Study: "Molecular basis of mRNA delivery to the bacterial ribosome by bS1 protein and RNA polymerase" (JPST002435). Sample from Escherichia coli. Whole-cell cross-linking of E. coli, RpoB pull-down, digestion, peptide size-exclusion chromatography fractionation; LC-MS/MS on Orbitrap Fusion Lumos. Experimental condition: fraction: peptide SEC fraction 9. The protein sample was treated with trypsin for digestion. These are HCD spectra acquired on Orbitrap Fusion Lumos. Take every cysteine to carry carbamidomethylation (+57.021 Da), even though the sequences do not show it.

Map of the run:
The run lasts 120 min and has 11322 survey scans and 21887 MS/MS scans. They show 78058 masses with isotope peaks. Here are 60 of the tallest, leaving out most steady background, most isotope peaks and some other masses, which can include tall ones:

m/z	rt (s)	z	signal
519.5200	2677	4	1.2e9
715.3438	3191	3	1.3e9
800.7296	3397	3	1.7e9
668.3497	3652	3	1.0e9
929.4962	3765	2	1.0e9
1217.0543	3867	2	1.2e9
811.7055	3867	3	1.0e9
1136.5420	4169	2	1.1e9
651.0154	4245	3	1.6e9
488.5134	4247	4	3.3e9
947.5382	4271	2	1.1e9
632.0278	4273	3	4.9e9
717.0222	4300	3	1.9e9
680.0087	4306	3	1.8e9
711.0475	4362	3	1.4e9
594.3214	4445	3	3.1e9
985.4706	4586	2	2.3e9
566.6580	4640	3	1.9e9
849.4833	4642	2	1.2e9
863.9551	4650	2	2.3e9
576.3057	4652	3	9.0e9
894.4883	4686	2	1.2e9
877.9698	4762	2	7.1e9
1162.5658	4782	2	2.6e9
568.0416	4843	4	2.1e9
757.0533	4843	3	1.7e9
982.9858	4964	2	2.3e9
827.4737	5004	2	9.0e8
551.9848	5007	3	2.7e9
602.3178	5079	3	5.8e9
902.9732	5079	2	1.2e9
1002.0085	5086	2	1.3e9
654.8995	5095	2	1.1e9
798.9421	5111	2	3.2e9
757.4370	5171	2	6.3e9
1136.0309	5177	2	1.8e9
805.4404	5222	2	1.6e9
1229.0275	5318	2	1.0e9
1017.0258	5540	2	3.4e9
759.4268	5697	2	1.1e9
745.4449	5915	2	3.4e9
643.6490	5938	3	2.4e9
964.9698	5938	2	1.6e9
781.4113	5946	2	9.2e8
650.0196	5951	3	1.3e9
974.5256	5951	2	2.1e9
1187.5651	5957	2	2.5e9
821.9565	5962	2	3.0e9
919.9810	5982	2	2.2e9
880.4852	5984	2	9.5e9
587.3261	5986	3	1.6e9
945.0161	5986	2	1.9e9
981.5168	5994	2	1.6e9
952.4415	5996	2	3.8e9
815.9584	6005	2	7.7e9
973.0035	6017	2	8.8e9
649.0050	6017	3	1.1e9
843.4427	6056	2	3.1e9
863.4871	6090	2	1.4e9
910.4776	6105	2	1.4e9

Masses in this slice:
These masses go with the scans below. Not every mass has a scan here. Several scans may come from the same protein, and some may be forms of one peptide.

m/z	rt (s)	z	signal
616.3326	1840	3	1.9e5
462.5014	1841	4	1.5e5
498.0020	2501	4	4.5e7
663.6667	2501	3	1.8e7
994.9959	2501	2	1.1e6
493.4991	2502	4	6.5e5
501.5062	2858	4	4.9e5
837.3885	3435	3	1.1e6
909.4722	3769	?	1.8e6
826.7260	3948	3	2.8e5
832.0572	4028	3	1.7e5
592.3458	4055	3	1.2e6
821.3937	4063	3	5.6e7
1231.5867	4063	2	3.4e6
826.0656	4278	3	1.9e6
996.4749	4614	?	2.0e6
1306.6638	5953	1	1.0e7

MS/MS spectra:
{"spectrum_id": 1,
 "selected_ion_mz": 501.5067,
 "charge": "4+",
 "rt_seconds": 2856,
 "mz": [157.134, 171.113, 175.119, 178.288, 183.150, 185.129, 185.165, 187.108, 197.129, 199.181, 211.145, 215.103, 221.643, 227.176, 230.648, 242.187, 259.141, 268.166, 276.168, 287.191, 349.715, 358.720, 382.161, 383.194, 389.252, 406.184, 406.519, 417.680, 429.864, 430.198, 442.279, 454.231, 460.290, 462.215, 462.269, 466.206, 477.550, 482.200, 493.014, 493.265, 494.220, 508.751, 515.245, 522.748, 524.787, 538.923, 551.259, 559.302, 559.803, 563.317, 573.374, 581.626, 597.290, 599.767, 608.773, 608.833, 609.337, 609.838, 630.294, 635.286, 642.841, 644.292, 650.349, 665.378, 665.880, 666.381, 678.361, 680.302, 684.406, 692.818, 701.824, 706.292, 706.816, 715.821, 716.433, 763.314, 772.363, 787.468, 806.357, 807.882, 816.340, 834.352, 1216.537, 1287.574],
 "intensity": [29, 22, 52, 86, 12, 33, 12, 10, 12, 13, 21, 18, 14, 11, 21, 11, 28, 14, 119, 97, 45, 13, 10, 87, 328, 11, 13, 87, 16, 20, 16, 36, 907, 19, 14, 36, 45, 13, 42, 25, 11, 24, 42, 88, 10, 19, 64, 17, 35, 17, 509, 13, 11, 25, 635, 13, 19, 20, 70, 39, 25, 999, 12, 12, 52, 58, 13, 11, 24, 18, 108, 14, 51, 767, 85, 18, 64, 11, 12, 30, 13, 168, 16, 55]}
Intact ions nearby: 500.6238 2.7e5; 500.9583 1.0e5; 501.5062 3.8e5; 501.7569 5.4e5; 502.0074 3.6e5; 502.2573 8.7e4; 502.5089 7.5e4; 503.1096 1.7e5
Best match: AGTHDSHGAPLGDAE(me)IALTR
Match confidence: 90%
From: Transketolase 1 (tktA, P27302)
Peak labels: internal IA-28 (157.13), internal LG (171.11), y1 (175.12), internal PL-28 (183.15), internal IA (185.13), internal AE(me)-28 (187.11), internal PL (211.15), internal AE(me) (215.10), y4-18^2+ (221.64), y4^2+ (230.65), y2-17 (259.14), internal PLG (268.17), y2 (276.17), y5^2+ (287.19), y6-18^2+ (349.72), y6^2+ (358.72), b8^2+ (382.16), internal PLGD (383.19), y3 (389.25), b13^3+ (406.18), b13^3+ isotope (406.52), b9^2+ (417.68), b14^3+ (429.86), b14^3+ isotope (430.20), y4-18 (442.28), internal PLGDA (454.23), y4 (460.29), b10^2+ (466.21), b15^3+ (477.55), b5 (482.20), b16^3+ (515.25), b11^2+ (522.75), b17^3+ (538.92), b12^2+ (551.26), y5 (573.37), internal PLGDAE(me) (597.29), b13-18^2+ (599.77), b13^2+ (608.77), b14-18^2+ (635.29), b14^2+ (644.29), b7 (706.29), b15-18^2+ (706.82), b15^2+ (715.82), y6 (716.43), b8 (763.31), b16^2+ (772.36), y7 (787.47), a9 (806.36), b17^2+ (807.88), b9-18 (816.34), b9 (834.35), b13 (1216.54), b14 (1287.57)

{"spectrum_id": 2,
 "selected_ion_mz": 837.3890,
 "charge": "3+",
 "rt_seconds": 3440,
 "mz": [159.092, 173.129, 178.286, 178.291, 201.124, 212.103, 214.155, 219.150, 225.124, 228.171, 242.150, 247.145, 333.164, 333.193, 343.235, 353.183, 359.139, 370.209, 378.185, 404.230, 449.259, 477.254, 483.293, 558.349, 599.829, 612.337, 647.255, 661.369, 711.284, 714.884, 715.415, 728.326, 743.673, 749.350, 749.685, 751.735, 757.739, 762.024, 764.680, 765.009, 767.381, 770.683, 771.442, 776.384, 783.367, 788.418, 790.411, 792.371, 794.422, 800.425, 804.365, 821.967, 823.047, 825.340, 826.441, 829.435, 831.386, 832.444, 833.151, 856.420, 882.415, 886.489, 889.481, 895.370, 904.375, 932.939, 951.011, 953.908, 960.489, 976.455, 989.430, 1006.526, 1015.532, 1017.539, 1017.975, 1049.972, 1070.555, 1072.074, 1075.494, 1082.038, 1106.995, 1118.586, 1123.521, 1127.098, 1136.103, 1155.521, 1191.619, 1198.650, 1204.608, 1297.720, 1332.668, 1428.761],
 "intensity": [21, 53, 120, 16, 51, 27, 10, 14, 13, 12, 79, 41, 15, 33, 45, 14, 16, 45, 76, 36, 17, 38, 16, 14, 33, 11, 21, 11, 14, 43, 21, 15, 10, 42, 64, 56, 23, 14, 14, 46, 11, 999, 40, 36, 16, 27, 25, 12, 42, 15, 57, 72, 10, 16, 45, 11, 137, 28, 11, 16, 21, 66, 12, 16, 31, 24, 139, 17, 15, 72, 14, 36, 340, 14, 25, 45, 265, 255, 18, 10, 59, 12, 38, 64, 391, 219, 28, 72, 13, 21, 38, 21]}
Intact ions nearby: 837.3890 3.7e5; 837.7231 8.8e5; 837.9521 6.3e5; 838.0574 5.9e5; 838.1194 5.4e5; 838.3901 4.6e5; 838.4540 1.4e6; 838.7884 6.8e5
Best match: VTPNM(ox)STW(diox)RPCDQVESAVAWK
Match confidence: 70%
From: Transketolase 1 (tktA, P27302), if the peptide is right
Peak labels: immonium W (159.09), a2 (173.13), b2 (201.12), y2 (333.19), y3 (404.23), y6 (661.37), y19^3+ (770.68), y7 (790.41), y20^3+ (804.37), precursor-18^3+ (831.39), y14^2+ (882.42), y8 (889.48), y15^2+ (932.94), y16^2+ (976.46), y9 (1017.54), y17-64^2+ (1017.98), y17^2+ (1049.97), y18^2+ (1107.00), y19-64^2+ (1123.52), y19^2+ (1155.52)

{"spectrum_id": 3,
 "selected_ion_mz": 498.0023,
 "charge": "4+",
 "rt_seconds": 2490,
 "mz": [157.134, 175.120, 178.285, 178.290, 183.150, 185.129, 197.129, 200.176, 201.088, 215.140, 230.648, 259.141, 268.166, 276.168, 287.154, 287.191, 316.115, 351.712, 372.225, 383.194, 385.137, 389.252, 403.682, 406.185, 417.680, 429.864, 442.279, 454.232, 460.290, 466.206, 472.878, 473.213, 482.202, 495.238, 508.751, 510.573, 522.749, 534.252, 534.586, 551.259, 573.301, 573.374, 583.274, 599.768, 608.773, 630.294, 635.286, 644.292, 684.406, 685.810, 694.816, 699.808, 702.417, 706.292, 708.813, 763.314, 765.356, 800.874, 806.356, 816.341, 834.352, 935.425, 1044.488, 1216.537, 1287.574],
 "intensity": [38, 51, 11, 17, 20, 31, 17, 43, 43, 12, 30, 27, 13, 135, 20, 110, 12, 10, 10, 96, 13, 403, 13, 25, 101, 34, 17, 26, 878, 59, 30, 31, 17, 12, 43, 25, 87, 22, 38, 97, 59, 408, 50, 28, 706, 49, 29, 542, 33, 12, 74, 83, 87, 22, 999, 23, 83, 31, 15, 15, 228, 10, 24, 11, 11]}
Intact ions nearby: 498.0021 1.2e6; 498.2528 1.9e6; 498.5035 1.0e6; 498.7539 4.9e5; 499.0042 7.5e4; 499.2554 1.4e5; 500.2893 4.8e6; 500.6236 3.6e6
Against scan 1, the neutral mass is about 14.02 Da lighter. Recurring here: that scan's b14^3+, y1, y2, y3, y4, y4^2+, y5 and y5^2+. Moved by the same mass, divided by the ion's charge: that scan's b15^2+ to 708.81, b15^3+ to 472.88, b16^2+ to 765.36, b16^3+ to 510.57, b17^2+ to 800.87.
Best match: AGTHDSHGAPLGDAEIALTR
Match confidence: 99%
From: Transketolase 1 (tktA, P27302)
Peak labels: internal IA-28 (157.13), y1 (175.12), internal IA (185.13), internal LT-18 (197.13), internal AE (201.09), internal LT (215.14), y4^2+ (230.65), y2-17 (259.14), internal PLG (268.17), y2 (276.17), y5^2+ (287.19), internal DAE (316.12), y6^2+ (351.71), y3-17 (372.23), internal PLGD (383.19), y3 (389.25), b13^3+ (406.19), b9^2+ (417.68), b14^3+ (429.86), y4-18 (442.28), internal PLGDA (454.23), y4 (460.29), b10^2+ (466.21), b15^3+ (472.88), b15^3+ isotope (473.21), b5 (482.20), b16^3+ (510.57), b11^2+ (522.75), b17^3+ (534.25), b17^3+ isotope (534.59), b12^2+ (551.26), y5 (573.37), internal PLGDAE (583.27), b13-18^2+ (599.77), b13^2+ (608.77), b14-18^2+ (635.29), b14^2+ (644.29), y6-18 (684.41), b15-18^2+ (699.81), y6 (702.42), b7 (706.29), b15^2+ (708.81), b8 (763.31), b16^2+ (765.36), b17^2+ (800.87), a9 (806.36), b9-18 (816.34), b9 (834.35), b11 (1044.49), b13 (1216.54), b14 (1287.57)

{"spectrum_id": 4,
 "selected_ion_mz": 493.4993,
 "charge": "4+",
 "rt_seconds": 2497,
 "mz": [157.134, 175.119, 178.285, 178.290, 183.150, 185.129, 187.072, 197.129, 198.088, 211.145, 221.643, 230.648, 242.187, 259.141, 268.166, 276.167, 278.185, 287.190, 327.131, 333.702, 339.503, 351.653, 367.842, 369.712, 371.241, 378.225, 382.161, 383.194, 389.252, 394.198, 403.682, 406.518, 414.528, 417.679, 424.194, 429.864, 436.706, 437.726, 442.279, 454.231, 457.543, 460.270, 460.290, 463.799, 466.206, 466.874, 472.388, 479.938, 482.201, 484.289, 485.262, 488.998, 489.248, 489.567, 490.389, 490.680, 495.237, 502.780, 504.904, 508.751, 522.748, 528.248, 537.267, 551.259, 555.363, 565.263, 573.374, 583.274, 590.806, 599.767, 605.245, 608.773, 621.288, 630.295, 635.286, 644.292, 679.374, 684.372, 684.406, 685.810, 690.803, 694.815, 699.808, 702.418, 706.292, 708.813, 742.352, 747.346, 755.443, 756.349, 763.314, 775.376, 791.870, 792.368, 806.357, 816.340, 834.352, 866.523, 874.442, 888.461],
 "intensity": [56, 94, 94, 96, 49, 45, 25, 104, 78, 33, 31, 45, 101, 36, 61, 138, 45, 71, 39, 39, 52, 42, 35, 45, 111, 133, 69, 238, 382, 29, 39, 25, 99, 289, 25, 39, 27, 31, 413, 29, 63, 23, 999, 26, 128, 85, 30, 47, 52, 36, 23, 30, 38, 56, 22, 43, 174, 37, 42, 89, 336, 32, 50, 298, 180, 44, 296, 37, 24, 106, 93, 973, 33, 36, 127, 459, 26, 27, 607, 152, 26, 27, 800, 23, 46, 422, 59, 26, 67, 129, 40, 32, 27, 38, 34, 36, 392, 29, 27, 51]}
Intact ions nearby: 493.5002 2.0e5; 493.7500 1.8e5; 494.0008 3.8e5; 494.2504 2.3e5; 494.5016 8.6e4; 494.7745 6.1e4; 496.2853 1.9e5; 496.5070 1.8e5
Against scan 3, the neutral mass is about 18.01 Da lighter. Recurring here: scan 3's b14^3+, y1, y2, y3, y4, y4^2+, y5 and y5^2+. Shifted by that mass, divided by the ion's charge: that scan's b15^2+ to 699.81, b15^3+ to 466.87, b16^2+ to 756.35, b17^2+ to 791.87, b17^3+ to 528.25.
Best match: AGTHDSHGAPLGDAE(-h2o)IALTR
Match confidence: 85%
From: Transketolase 1 (tktA, P27302)
Peak labels: internal IA-28 (157.13), y1 (175.12), internal PL-28 (183.15), internal IA (185.13), internal DA (187.07), internal PL (211.15), y4-18^2+ (221.64), y4^2+ (230.65), y2-17 (259.14), internal PLG (268.17), y2 (276.17), y5-18^2+ (278.19), y5^2+ (287.19), y6-18^2+ (333.70), b12^3+ (367.84), y7-17^2+ (369.71), y3-18 (371.24), y7^2+ (378.23), b8^2+ (382.16), internal PLGD (383.19), y3 (389.25), b9^2+ (417.68), b14^3+ (429.86), y4-18 (442.28), internal PLGDA (454.23), y4 (460.29), b10^2+ (466.21), b15^3+ (466.87), b5 (482.20), precursor-18^4+ (489.00), precursor-18^4+ isotope (489.25), b11^2+ (522.75), b17^3+ (528.25), b12^2+ (551.26), y5-18 (555.36), internal PLGDAE(-h2o) (565.26), y5 (573.37), b13-18^2+ (599.77), b13^2+ (608.77), b14-18^2+ (635.29), b14^2+ (644.29), y6 (684.41), b15-18^2+ (690.80), b15^2+ (699.81), b7 (706.29), b16-18^2+ (747.35), y7 (755.44), b16^2+ (756.35), b8 (763.31), b17^2+ (791.87), b17^2+ isotope (792.37), a9 (806.36), b9-18 (816.34), b9 (834.35)

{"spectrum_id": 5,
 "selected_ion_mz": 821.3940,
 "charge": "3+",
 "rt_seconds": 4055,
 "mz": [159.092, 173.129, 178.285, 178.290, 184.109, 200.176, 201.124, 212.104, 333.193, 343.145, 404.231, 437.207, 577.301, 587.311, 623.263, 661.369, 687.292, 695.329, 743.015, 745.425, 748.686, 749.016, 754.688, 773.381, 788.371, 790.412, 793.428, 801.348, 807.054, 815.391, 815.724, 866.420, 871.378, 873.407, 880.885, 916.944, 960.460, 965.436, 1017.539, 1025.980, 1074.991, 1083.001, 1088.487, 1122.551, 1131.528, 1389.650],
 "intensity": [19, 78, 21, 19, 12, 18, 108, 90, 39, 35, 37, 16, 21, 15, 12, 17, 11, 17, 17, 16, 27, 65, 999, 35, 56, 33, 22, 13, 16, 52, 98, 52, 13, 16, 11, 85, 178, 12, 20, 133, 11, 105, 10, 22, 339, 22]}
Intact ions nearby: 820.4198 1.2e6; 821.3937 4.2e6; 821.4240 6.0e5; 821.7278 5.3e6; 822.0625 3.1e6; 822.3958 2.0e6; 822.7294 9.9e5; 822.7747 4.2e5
Best match: VTPNMSTWRPCDQVESAVAWK
Match confidence: 99%
From: Transketolase 1 (tktA, P27302)
Peak labels: immonium W (159.09), a2 (173.13), internal PN-28 (184.11), b2 (201.12), internal PN (212.10), y2 (333.19), internal PNM (343.15), y3 (404.23), y6 (661.37), y12^2+ (695.33), y19^3+ (754.69), y13^2+ (773.38), y20^3+ (788.37), y7 (790.41), precursor-18^3+ (815.39), precursor-17^3+ (815.72), y14^2+ (866.42), y15^2+ (916.94), y16^2+ (960.46), y9 (1017.54), y17^2+ (1025.98), y18^2+ (1083.00), y19^2+ (1131.53), y12 (1389.65)

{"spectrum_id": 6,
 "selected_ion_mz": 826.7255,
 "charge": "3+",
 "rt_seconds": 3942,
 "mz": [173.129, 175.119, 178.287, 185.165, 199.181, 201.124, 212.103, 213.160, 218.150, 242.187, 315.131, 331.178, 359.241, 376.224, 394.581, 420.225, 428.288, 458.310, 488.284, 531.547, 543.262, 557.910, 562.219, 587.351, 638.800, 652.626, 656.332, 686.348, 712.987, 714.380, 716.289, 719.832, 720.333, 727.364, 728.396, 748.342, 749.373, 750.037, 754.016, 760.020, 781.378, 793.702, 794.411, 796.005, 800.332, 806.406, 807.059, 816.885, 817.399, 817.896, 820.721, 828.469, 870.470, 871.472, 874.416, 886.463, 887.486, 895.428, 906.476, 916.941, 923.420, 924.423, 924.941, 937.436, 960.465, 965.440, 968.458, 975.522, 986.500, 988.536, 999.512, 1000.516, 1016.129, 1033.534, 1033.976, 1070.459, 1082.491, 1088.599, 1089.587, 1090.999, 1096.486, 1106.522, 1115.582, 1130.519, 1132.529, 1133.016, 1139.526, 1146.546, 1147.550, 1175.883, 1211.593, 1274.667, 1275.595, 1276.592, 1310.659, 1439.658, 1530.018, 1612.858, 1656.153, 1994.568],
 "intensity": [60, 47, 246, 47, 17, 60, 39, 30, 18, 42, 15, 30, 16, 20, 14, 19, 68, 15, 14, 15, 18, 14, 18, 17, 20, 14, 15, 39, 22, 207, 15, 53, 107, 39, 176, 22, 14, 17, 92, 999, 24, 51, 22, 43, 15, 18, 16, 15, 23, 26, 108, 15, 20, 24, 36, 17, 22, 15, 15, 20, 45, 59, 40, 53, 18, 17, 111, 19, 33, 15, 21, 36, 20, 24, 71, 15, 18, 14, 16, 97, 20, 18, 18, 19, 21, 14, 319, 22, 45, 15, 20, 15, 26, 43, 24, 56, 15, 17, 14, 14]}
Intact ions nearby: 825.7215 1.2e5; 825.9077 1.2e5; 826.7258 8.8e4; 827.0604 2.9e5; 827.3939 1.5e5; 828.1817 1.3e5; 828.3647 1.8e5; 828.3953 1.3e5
Compared with scan 5, the neutral mass is about 15.99 Da heavier. Recurring here: scan 5's b2. Shifted by that mass, divided by the ion's charge: scan 5's y3 to 420.23, y7 to 806.41, y9 to 1033.53, y13^2+ to 781.38, y14^2+ to 874.42.
Best match: VTPNMSTWRPCDQVESAVAW(ox)K
Match confidence: 75%
From: Transketolase 1 (tktA, P27302), if the peptide is right
Peak labels: a2 (173.13), b2 (201.12), y2-18 (331.18), y3 (420.23), b5 (543.26), y19^3+ (760.02), y13^2+ (781.38), y20^3+ (793.70), y7 (806.41), precursor-18^3+ (820.72), y14^2+ (874.42), y15^2+ (924.94), y16^2+ (968.46), y9 (1033.53), y17^2+ (1033.98), y18-17^2+ (1082.49), y18^2+ (1091.00), y19-18^2+ (1130.52), y19^2+ (1139.53)

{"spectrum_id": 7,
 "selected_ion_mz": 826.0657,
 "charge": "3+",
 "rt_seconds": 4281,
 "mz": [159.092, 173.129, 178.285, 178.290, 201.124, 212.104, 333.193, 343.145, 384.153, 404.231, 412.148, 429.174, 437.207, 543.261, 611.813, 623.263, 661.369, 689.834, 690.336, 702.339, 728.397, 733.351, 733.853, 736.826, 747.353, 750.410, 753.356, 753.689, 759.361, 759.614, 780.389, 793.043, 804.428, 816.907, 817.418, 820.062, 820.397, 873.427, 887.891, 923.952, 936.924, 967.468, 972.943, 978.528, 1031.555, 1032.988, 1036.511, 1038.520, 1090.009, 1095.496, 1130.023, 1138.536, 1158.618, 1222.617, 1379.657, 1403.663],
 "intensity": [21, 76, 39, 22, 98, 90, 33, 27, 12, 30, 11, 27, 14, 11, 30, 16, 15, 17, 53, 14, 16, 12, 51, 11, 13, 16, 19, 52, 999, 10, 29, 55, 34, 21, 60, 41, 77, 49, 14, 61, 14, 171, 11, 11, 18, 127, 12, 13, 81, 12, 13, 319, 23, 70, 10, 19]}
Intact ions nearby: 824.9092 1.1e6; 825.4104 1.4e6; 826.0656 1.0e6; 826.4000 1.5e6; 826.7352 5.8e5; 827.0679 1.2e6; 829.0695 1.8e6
Against scan 5, the neutral mass is about 14.02 Da heavier. The peaks in common include scan 5's b2, y2, y3 and y6. Shifted by that mass, divided by the ion's charge: scan 5's y7 to 804.43, y9 to 1031.56, y12 to 1403.66, y12^2+ to 702.34, y13^2+ to 780.39.
Best match: VTPNMSTWRPCDQVE(me)SAVAWK
Match confidence: 90%
From: Transketolase 1 (tktA, P27302)
Peak labels: immonium W (159.09), a2 (173.13), b2 (201.12), internal PN (212.10), y2 (333.19), internal PNM (343.15), y3 (404.23), b5 (543.26), y6 (661.37), y12^2+ (702.34), y19^3+ (759.36), y13^2+ (780.39), y20^3+ (793.04), y7 (804.43), precursor-18^3+ (820.06), precursor-17^3+ (820.40), y14^2+ (873.43), y15^2+ (923.95), y16^2+ (967.47), y9 (1031.56), y17^2+ (1032.99), y18^2+ (1090.01), y19-17^2+ (1130.02), y19^2+ (1138.54), y12 (1403.66)

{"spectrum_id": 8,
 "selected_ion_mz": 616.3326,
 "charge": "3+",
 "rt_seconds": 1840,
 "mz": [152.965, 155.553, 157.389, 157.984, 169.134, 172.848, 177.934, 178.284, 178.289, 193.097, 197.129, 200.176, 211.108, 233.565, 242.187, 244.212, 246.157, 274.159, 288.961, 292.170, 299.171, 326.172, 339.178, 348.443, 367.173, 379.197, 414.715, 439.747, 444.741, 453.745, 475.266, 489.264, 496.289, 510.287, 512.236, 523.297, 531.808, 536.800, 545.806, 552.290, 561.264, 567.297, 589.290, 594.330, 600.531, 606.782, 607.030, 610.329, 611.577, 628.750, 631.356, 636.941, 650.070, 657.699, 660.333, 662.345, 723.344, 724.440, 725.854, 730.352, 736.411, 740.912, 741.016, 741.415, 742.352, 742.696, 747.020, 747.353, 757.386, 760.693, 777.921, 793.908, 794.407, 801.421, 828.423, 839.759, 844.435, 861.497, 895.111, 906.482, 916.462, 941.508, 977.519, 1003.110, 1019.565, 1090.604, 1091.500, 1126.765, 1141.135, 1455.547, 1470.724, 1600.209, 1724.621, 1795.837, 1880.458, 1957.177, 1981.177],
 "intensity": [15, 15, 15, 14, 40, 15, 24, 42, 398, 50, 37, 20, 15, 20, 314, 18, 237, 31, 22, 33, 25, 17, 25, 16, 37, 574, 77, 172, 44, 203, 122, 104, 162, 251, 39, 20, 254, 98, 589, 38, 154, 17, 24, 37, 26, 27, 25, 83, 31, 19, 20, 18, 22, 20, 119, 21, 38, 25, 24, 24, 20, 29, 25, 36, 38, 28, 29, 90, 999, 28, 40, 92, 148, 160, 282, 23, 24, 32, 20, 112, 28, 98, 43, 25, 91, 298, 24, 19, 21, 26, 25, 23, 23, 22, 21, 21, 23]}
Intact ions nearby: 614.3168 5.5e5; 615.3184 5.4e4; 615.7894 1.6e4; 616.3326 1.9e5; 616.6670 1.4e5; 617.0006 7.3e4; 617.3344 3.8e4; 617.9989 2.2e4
Best match: ASAHGKPSGILAPVEADAR
Match confidence: 90%
From: 5-keto-4-deoxy-D-glucarate aldolase (garL, Q8XAE3)
Peak labels: internal PV-28 (169.13), internal PV (197.13), y2 (246.16), internal PVE (326.17), a4 (339.18), b4 (367.17), y7^2+ (379.20), y8^2+ (414.72), b10-18^2+ (444.74), b10^2+ (453.75), b11^2+ (510.29), internal PVEAD (512.24), b12-18^2+ (536.80), b12^2+ (545.81), b6 (552.29), y5 (561.26), b13^2+ (594.33), precursor-18^3+ (610.33), y6 (660.33), y15^2+ (740.91), y15^2+ isotope (741.42), y7 (757.39), b17^2+ (801.42), y8 (828.42), b10 (906.48), y9 (941.51), b11 (1019.57), b12 (1090.60)

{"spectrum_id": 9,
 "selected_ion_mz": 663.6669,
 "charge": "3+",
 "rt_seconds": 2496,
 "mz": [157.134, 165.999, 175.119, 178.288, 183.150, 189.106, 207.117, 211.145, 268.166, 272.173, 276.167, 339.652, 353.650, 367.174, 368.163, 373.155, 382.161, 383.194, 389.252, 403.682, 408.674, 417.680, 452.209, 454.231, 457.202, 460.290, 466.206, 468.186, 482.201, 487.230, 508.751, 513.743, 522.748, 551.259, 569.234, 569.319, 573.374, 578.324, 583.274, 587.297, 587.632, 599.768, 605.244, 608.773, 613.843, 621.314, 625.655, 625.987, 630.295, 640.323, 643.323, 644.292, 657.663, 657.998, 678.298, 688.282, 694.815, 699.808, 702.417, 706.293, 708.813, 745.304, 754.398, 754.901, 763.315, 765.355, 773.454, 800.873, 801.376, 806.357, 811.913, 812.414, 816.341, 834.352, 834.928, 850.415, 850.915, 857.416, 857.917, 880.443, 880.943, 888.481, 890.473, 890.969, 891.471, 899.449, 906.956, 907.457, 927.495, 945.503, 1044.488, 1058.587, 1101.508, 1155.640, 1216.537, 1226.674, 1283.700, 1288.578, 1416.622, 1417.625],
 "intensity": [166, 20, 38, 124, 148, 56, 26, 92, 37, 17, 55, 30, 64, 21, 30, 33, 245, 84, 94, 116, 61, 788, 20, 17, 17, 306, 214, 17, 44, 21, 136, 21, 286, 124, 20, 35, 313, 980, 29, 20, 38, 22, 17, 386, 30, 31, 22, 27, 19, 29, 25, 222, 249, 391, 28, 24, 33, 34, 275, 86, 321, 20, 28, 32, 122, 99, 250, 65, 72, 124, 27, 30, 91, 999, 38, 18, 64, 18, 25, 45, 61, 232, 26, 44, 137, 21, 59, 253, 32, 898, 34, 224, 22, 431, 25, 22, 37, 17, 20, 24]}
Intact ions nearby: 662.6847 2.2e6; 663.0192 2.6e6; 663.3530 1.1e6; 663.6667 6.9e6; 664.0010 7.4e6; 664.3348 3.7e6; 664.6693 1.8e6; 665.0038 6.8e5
The same neutral mass as scan 3, in a different charge state and at about the same time. The peaks in common include scan 3's b16^2+, b17^2+, y1, y2, y3, y4, y5 and y6.
Best match: AGTHDSHGAPLGDAEIALTR
Match confidence: 99%
From: Transketolase 1 (tktA, P27302)
Peak labels: y1 (175.12), internal PL-28 (183.15), internal PL (211.15), internal PLG (268.17), y2 (276.17), b7^2+ (353.65), b4 (367.17), b8-18^2+ (373.16), b8^2+ (382.16), internal PLGD (383.19), y3 (389.25), b9-18^2+ (408.67), b9^2+ (417.68), internal PLGDA (454.23), b10-18^2+ (457.20), y4 (460.29), b10^2+ (466.21), b5 (482.20), b11-18^2+ (513.74), b11^2+ (522.75), b12^2+ (551.26), b6 (569.23), y11-18^2+ (569.32), y5 (573.37), y11^2+ (578.32), internal PLGDAE (583.27), y17^3+ (587.30), y17^3+ isotope (587.63), b13-18^2+ (599.77), b13^2+ (608.77), y12^2+ (613.84), b14^2+ (644.29), precursor-18^3+ (657.66), precursor-18^3+ isotope (658.00), a7 (678.30), b7-18 (688.28), b15-18^2+ (699.81), y6 (702.42), b7 (706.29), b15^2+ (708.81), b8-18 (745.30), y15^2+ (754.40), y15^2+ isotope (754.90), b8 (763.32), b16^2+ (765.36), y7 (773.45), b17^2+ (800.87), b17^2+ isotope (801.38), a9 (806.36), y16^2+ (811.91), y16^2+ isotope (812.41), b9-18 (816.34), b9 (834.35), b18^2+ (857.42), b18^2+ isotope (857.92), y17^2+ (880.44), y17^2+ isotope (880.94), y8 (888.48), y9-18 (927.50), y9 (945.50), b11 (1044.49), y10 (1058.59), b12 (1101.51), y11 (1155.64), b13 (1216.54), y12 (1226.67), y13 (1283.70), b15 (1416.62), b15 isotope (1417.63)

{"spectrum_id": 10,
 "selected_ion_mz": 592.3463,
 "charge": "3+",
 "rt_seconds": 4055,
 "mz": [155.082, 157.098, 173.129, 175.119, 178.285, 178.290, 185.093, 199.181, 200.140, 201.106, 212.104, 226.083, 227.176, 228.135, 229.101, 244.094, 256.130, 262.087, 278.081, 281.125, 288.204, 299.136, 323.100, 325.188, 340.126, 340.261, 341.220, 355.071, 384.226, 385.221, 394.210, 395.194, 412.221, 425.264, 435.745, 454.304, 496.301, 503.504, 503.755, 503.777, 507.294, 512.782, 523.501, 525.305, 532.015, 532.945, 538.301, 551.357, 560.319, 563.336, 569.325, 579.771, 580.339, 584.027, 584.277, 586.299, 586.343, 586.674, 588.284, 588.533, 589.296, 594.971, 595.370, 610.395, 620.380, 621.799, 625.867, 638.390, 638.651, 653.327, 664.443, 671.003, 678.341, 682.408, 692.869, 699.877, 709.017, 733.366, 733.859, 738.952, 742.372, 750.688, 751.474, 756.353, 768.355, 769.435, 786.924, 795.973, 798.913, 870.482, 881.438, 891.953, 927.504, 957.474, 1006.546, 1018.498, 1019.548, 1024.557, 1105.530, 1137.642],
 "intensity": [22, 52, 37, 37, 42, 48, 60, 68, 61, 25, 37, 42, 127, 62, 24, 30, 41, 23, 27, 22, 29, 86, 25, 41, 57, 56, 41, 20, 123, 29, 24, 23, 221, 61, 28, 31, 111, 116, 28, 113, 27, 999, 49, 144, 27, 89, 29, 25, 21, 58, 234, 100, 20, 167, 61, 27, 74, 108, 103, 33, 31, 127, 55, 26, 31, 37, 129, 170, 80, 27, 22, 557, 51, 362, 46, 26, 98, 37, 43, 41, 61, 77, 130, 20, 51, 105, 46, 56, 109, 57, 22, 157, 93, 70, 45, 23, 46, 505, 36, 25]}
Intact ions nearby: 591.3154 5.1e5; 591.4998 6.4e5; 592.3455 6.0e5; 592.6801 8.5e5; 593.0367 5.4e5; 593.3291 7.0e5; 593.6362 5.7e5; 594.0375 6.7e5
Best match: SPNILLIPGTSSVAHLR
Match confidence: 99%
From: Pyridoxine 4-dehydrogenase (pdxI, P25906)
Peak labels: internal PG (155.08), a2 (157.10), y1 (175.12), b2 (185.09), internal IL-28 (199.18), internal NI-28 (200.14), internal PN (212.10), internal IL (227.18), internal NI (228.14), internal PGT (256.13), b3-18 (281.13), y2 (288.20), b3 (299.14), internal PNI (325.19), internal ILL (340.26), internal NIL (341.22), a4 (384.23), y7^2+ (385.22), b4-18 (394.21), b4-17 (395.19), b4 (412.22), y3 (425.26), y8^2+ (435.75), internal NILL (454.30), y4 (496.30), y10-18^2+ (503.78), b5-18 (507.29), y10^2+ (512.78), b5 (525.31), internal PNILL (551.36), y11-18^2+ (560.32), y16^3+ (563.34), y11^2+ (569.33), precursor-18^3+ (586.34), precursor-17^3+ (586.67), y5 (595.37), a6 (610.40), b6-18 (620.38), y12^2+ (625.87), b6 (638.39), internal PNILLI (664.44), y6 (682.41), y14^2+ (738.95), b7 (751.47), y7 (769.44), y15^2+ (795.97), y8 (870.48), y9 (927.50), y10-18 (1006.55), y10 (1024.56), y11 (1137.64)

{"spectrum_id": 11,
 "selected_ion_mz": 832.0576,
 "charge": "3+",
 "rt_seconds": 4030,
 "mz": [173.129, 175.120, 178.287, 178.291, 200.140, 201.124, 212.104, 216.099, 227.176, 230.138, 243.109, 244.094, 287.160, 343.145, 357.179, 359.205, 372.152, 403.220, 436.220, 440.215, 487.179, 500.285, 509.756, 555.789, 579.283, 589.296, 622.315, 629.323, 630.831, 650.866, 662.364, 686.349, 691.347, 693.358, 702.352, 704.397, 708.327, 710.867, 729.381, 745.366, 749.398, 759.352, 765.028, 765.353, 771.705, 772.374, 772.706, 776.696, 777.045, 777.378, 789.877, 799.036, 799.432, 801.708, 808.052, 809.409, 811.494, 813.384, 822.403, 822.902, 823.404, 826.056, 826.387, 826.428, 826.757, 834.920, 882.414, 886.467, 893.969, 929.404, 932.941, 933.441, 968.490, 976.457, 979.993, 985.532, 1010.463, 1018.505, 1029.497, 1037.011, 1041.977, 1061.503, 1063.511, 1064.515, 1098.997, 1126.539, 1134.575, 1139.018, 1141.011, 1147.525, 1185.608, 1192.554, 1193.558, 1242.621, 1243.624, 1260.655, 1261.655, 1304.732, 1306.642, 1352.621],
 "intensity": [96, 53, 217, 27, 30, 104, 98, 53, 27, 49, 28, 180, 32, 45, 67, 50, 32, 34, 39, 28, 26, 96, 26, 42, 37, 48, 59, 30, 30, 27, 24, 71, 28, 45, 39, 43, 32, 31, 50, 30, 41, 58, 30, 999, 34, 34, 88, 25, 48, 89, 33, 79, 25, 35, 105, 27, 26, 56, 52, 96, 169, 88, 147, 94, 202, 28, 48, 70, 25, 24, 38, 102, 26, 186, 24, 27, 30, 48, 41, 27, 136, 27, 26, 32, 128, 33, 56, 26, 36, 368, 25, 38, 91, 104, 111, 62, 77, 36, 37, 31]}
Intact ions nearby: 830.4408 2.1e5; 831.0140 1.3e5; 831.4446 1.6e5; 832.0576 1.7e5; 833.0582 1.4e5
Best match: VTPNMSTWRPCDQVESAVAW(diox)K
Match confidence: 40%
From: Transketolase 1 (tktA, P27302), if the peptide is right
Peak labels: a2 (173.13), b2 (201.12), internal PNM (343.15), internal QVE (357.18), y3 (436.22), y5-17 (589.30), y6 (693.36), y19^3+ (765.35), y20^3+ (799.04), y7 (822.40), precursor-18^3+ (826.06), precursor-17^3+ (826.39), y14^2+ (882.41), y15^2+ (932.94), y16^2+ (976.46), y17^2+ (1041.98), y18^2+ (1099.00), y19-17^2+ (1139.02), y19^2+ (1147.53)

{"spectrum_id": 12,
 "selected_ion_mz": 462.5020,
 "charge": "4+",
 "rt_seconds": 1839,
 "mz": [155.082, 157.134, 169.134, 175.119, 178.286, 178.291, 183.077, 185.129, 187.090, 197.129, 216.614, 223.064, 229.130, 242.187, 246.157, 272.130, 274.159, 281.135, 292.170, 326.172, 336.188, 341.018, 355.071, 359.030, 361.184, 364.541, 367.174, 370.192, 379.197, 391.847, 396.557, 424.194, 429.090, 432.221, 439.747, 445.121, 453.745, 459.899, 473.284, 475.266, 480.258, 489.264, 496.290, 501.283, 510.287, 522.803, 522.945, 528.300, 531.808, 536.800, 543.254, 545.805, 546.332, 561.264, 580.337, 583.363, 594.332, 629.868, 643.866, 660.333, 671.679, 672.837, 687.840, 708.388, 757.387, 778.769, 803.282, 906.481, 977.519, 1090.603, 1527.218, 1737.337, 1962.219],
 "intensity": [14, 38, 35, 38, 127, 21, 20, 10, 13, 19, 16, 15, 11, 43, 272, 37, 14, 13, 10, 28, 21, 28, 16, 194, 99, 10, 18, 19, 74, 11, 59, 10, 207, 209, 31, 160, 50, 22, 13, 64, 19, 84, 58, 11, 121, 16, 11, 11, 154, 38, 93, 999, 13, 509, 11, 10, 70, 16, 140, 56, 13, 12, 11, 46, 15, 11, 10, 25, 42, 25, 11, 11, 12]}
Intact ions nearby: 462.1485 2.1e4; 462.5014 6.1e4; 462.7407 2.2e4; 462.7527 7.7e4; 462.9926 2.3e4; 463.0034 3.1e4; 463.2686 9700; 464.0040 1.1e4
Same neutral mass as scan 8, in a different charge state and at about the same time. Recurring here: scan 8's b12, b12^2+, b13^2+, y2, y5, y6, y7 and y7^2+.
Best match: ASAHGKPSGILAPVEADAR
Match confidence: 99%
From: 5-keto-4-deoxy-D-glucarate aldolase (garL, Q8XAE3)
Peak labels: internal LA-28 (157.13), internal PV-28 (169.13), y1 (175.12), internal LA (185.13), internal PV (197.13), y4^2+ (216.61), y2-17 (229.13), y2 (246.16), y5-18^2+ (272.13), y5^2+ (281.14), internal PVE (326.17), y3 (361.18), b4 (367.17), y7-18^2+ (370.19), y7^2+ (379.20), b13^3+ (396.56), b5 (424.19), y4 (432.22), b10^2+ (453.75), y14^3+ (475.27), b11-18^2+ (501.28), b11^2+ (510.29), b12-18^2+ (536.80), y5-18 (543.25), b12^2+ (545.81), y5 (561.26), b13^2+ (594.33), b14^2+ (643.87), y6 (660.33), b15^2+ (708.39), y7 (757.39), b10 (906.48), b12 (1090.60)

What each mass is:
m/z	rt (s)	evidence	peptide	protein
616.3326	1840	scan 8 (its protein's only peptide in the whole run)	ASAHGKPSGILAPVEADAR	garL (rests on one peptide)
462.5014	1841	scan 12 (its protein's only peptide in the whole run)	ASAHGKPSGILAPVEADAR	garL (rests on one peptide)
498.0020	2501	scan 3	AGTHDSHGAPLGDAEIALTR	tktA
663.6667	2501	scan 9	AGTHDSHGAPLGDAEIALTR	tktA
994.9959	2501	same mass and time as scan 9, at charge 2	AGTHDSHGAPLGDAEIALTR	tktA
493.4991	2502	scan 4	AGTHDSHGAPLGDAE(-h2o)IALTR	tktA
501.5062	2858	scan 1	AGTHDSHGAPLGDAE(me)IALTR	tktA
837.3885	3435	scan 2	VTPNM(ox)STW(diox)RPCDQVESAVAWK (uncertain)	tktA, if the peptide is right
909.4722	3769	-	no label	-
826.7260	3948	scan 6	VTPNMSTWRPCDQVESAVAW(ox)K (uncertain)	tktA, if the peptide is right
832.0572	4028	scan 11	VTPNMSTWRPCDQVESAVAW(diox)K (only a guess)	tktA, if the peptide is right
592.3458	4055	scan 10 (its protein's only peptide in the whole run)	SPNILLIPGTSSVAHLR	pdxI (rests on one peptide)
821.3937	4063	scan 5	VTPNMSTWRPCDQVESAVAWK	tktA
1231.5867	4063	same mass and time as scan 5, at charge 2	VTPNMSTWRPCDQVESAVAWK	tktA
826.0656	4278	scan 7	VTPNMSTWRPCDQVE(me)SAVAWK	tktA
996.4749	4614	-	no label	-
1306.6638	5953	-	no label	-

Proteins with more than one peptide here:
- Scans 1, 3, 4, 5, 7 and 9: 2 peptides of Transketolase 1 (tktA, P27302). These scans cover residues 255-274 and 484-504 of its 663 residues. Scans 2, 6 and 11 may belong here too.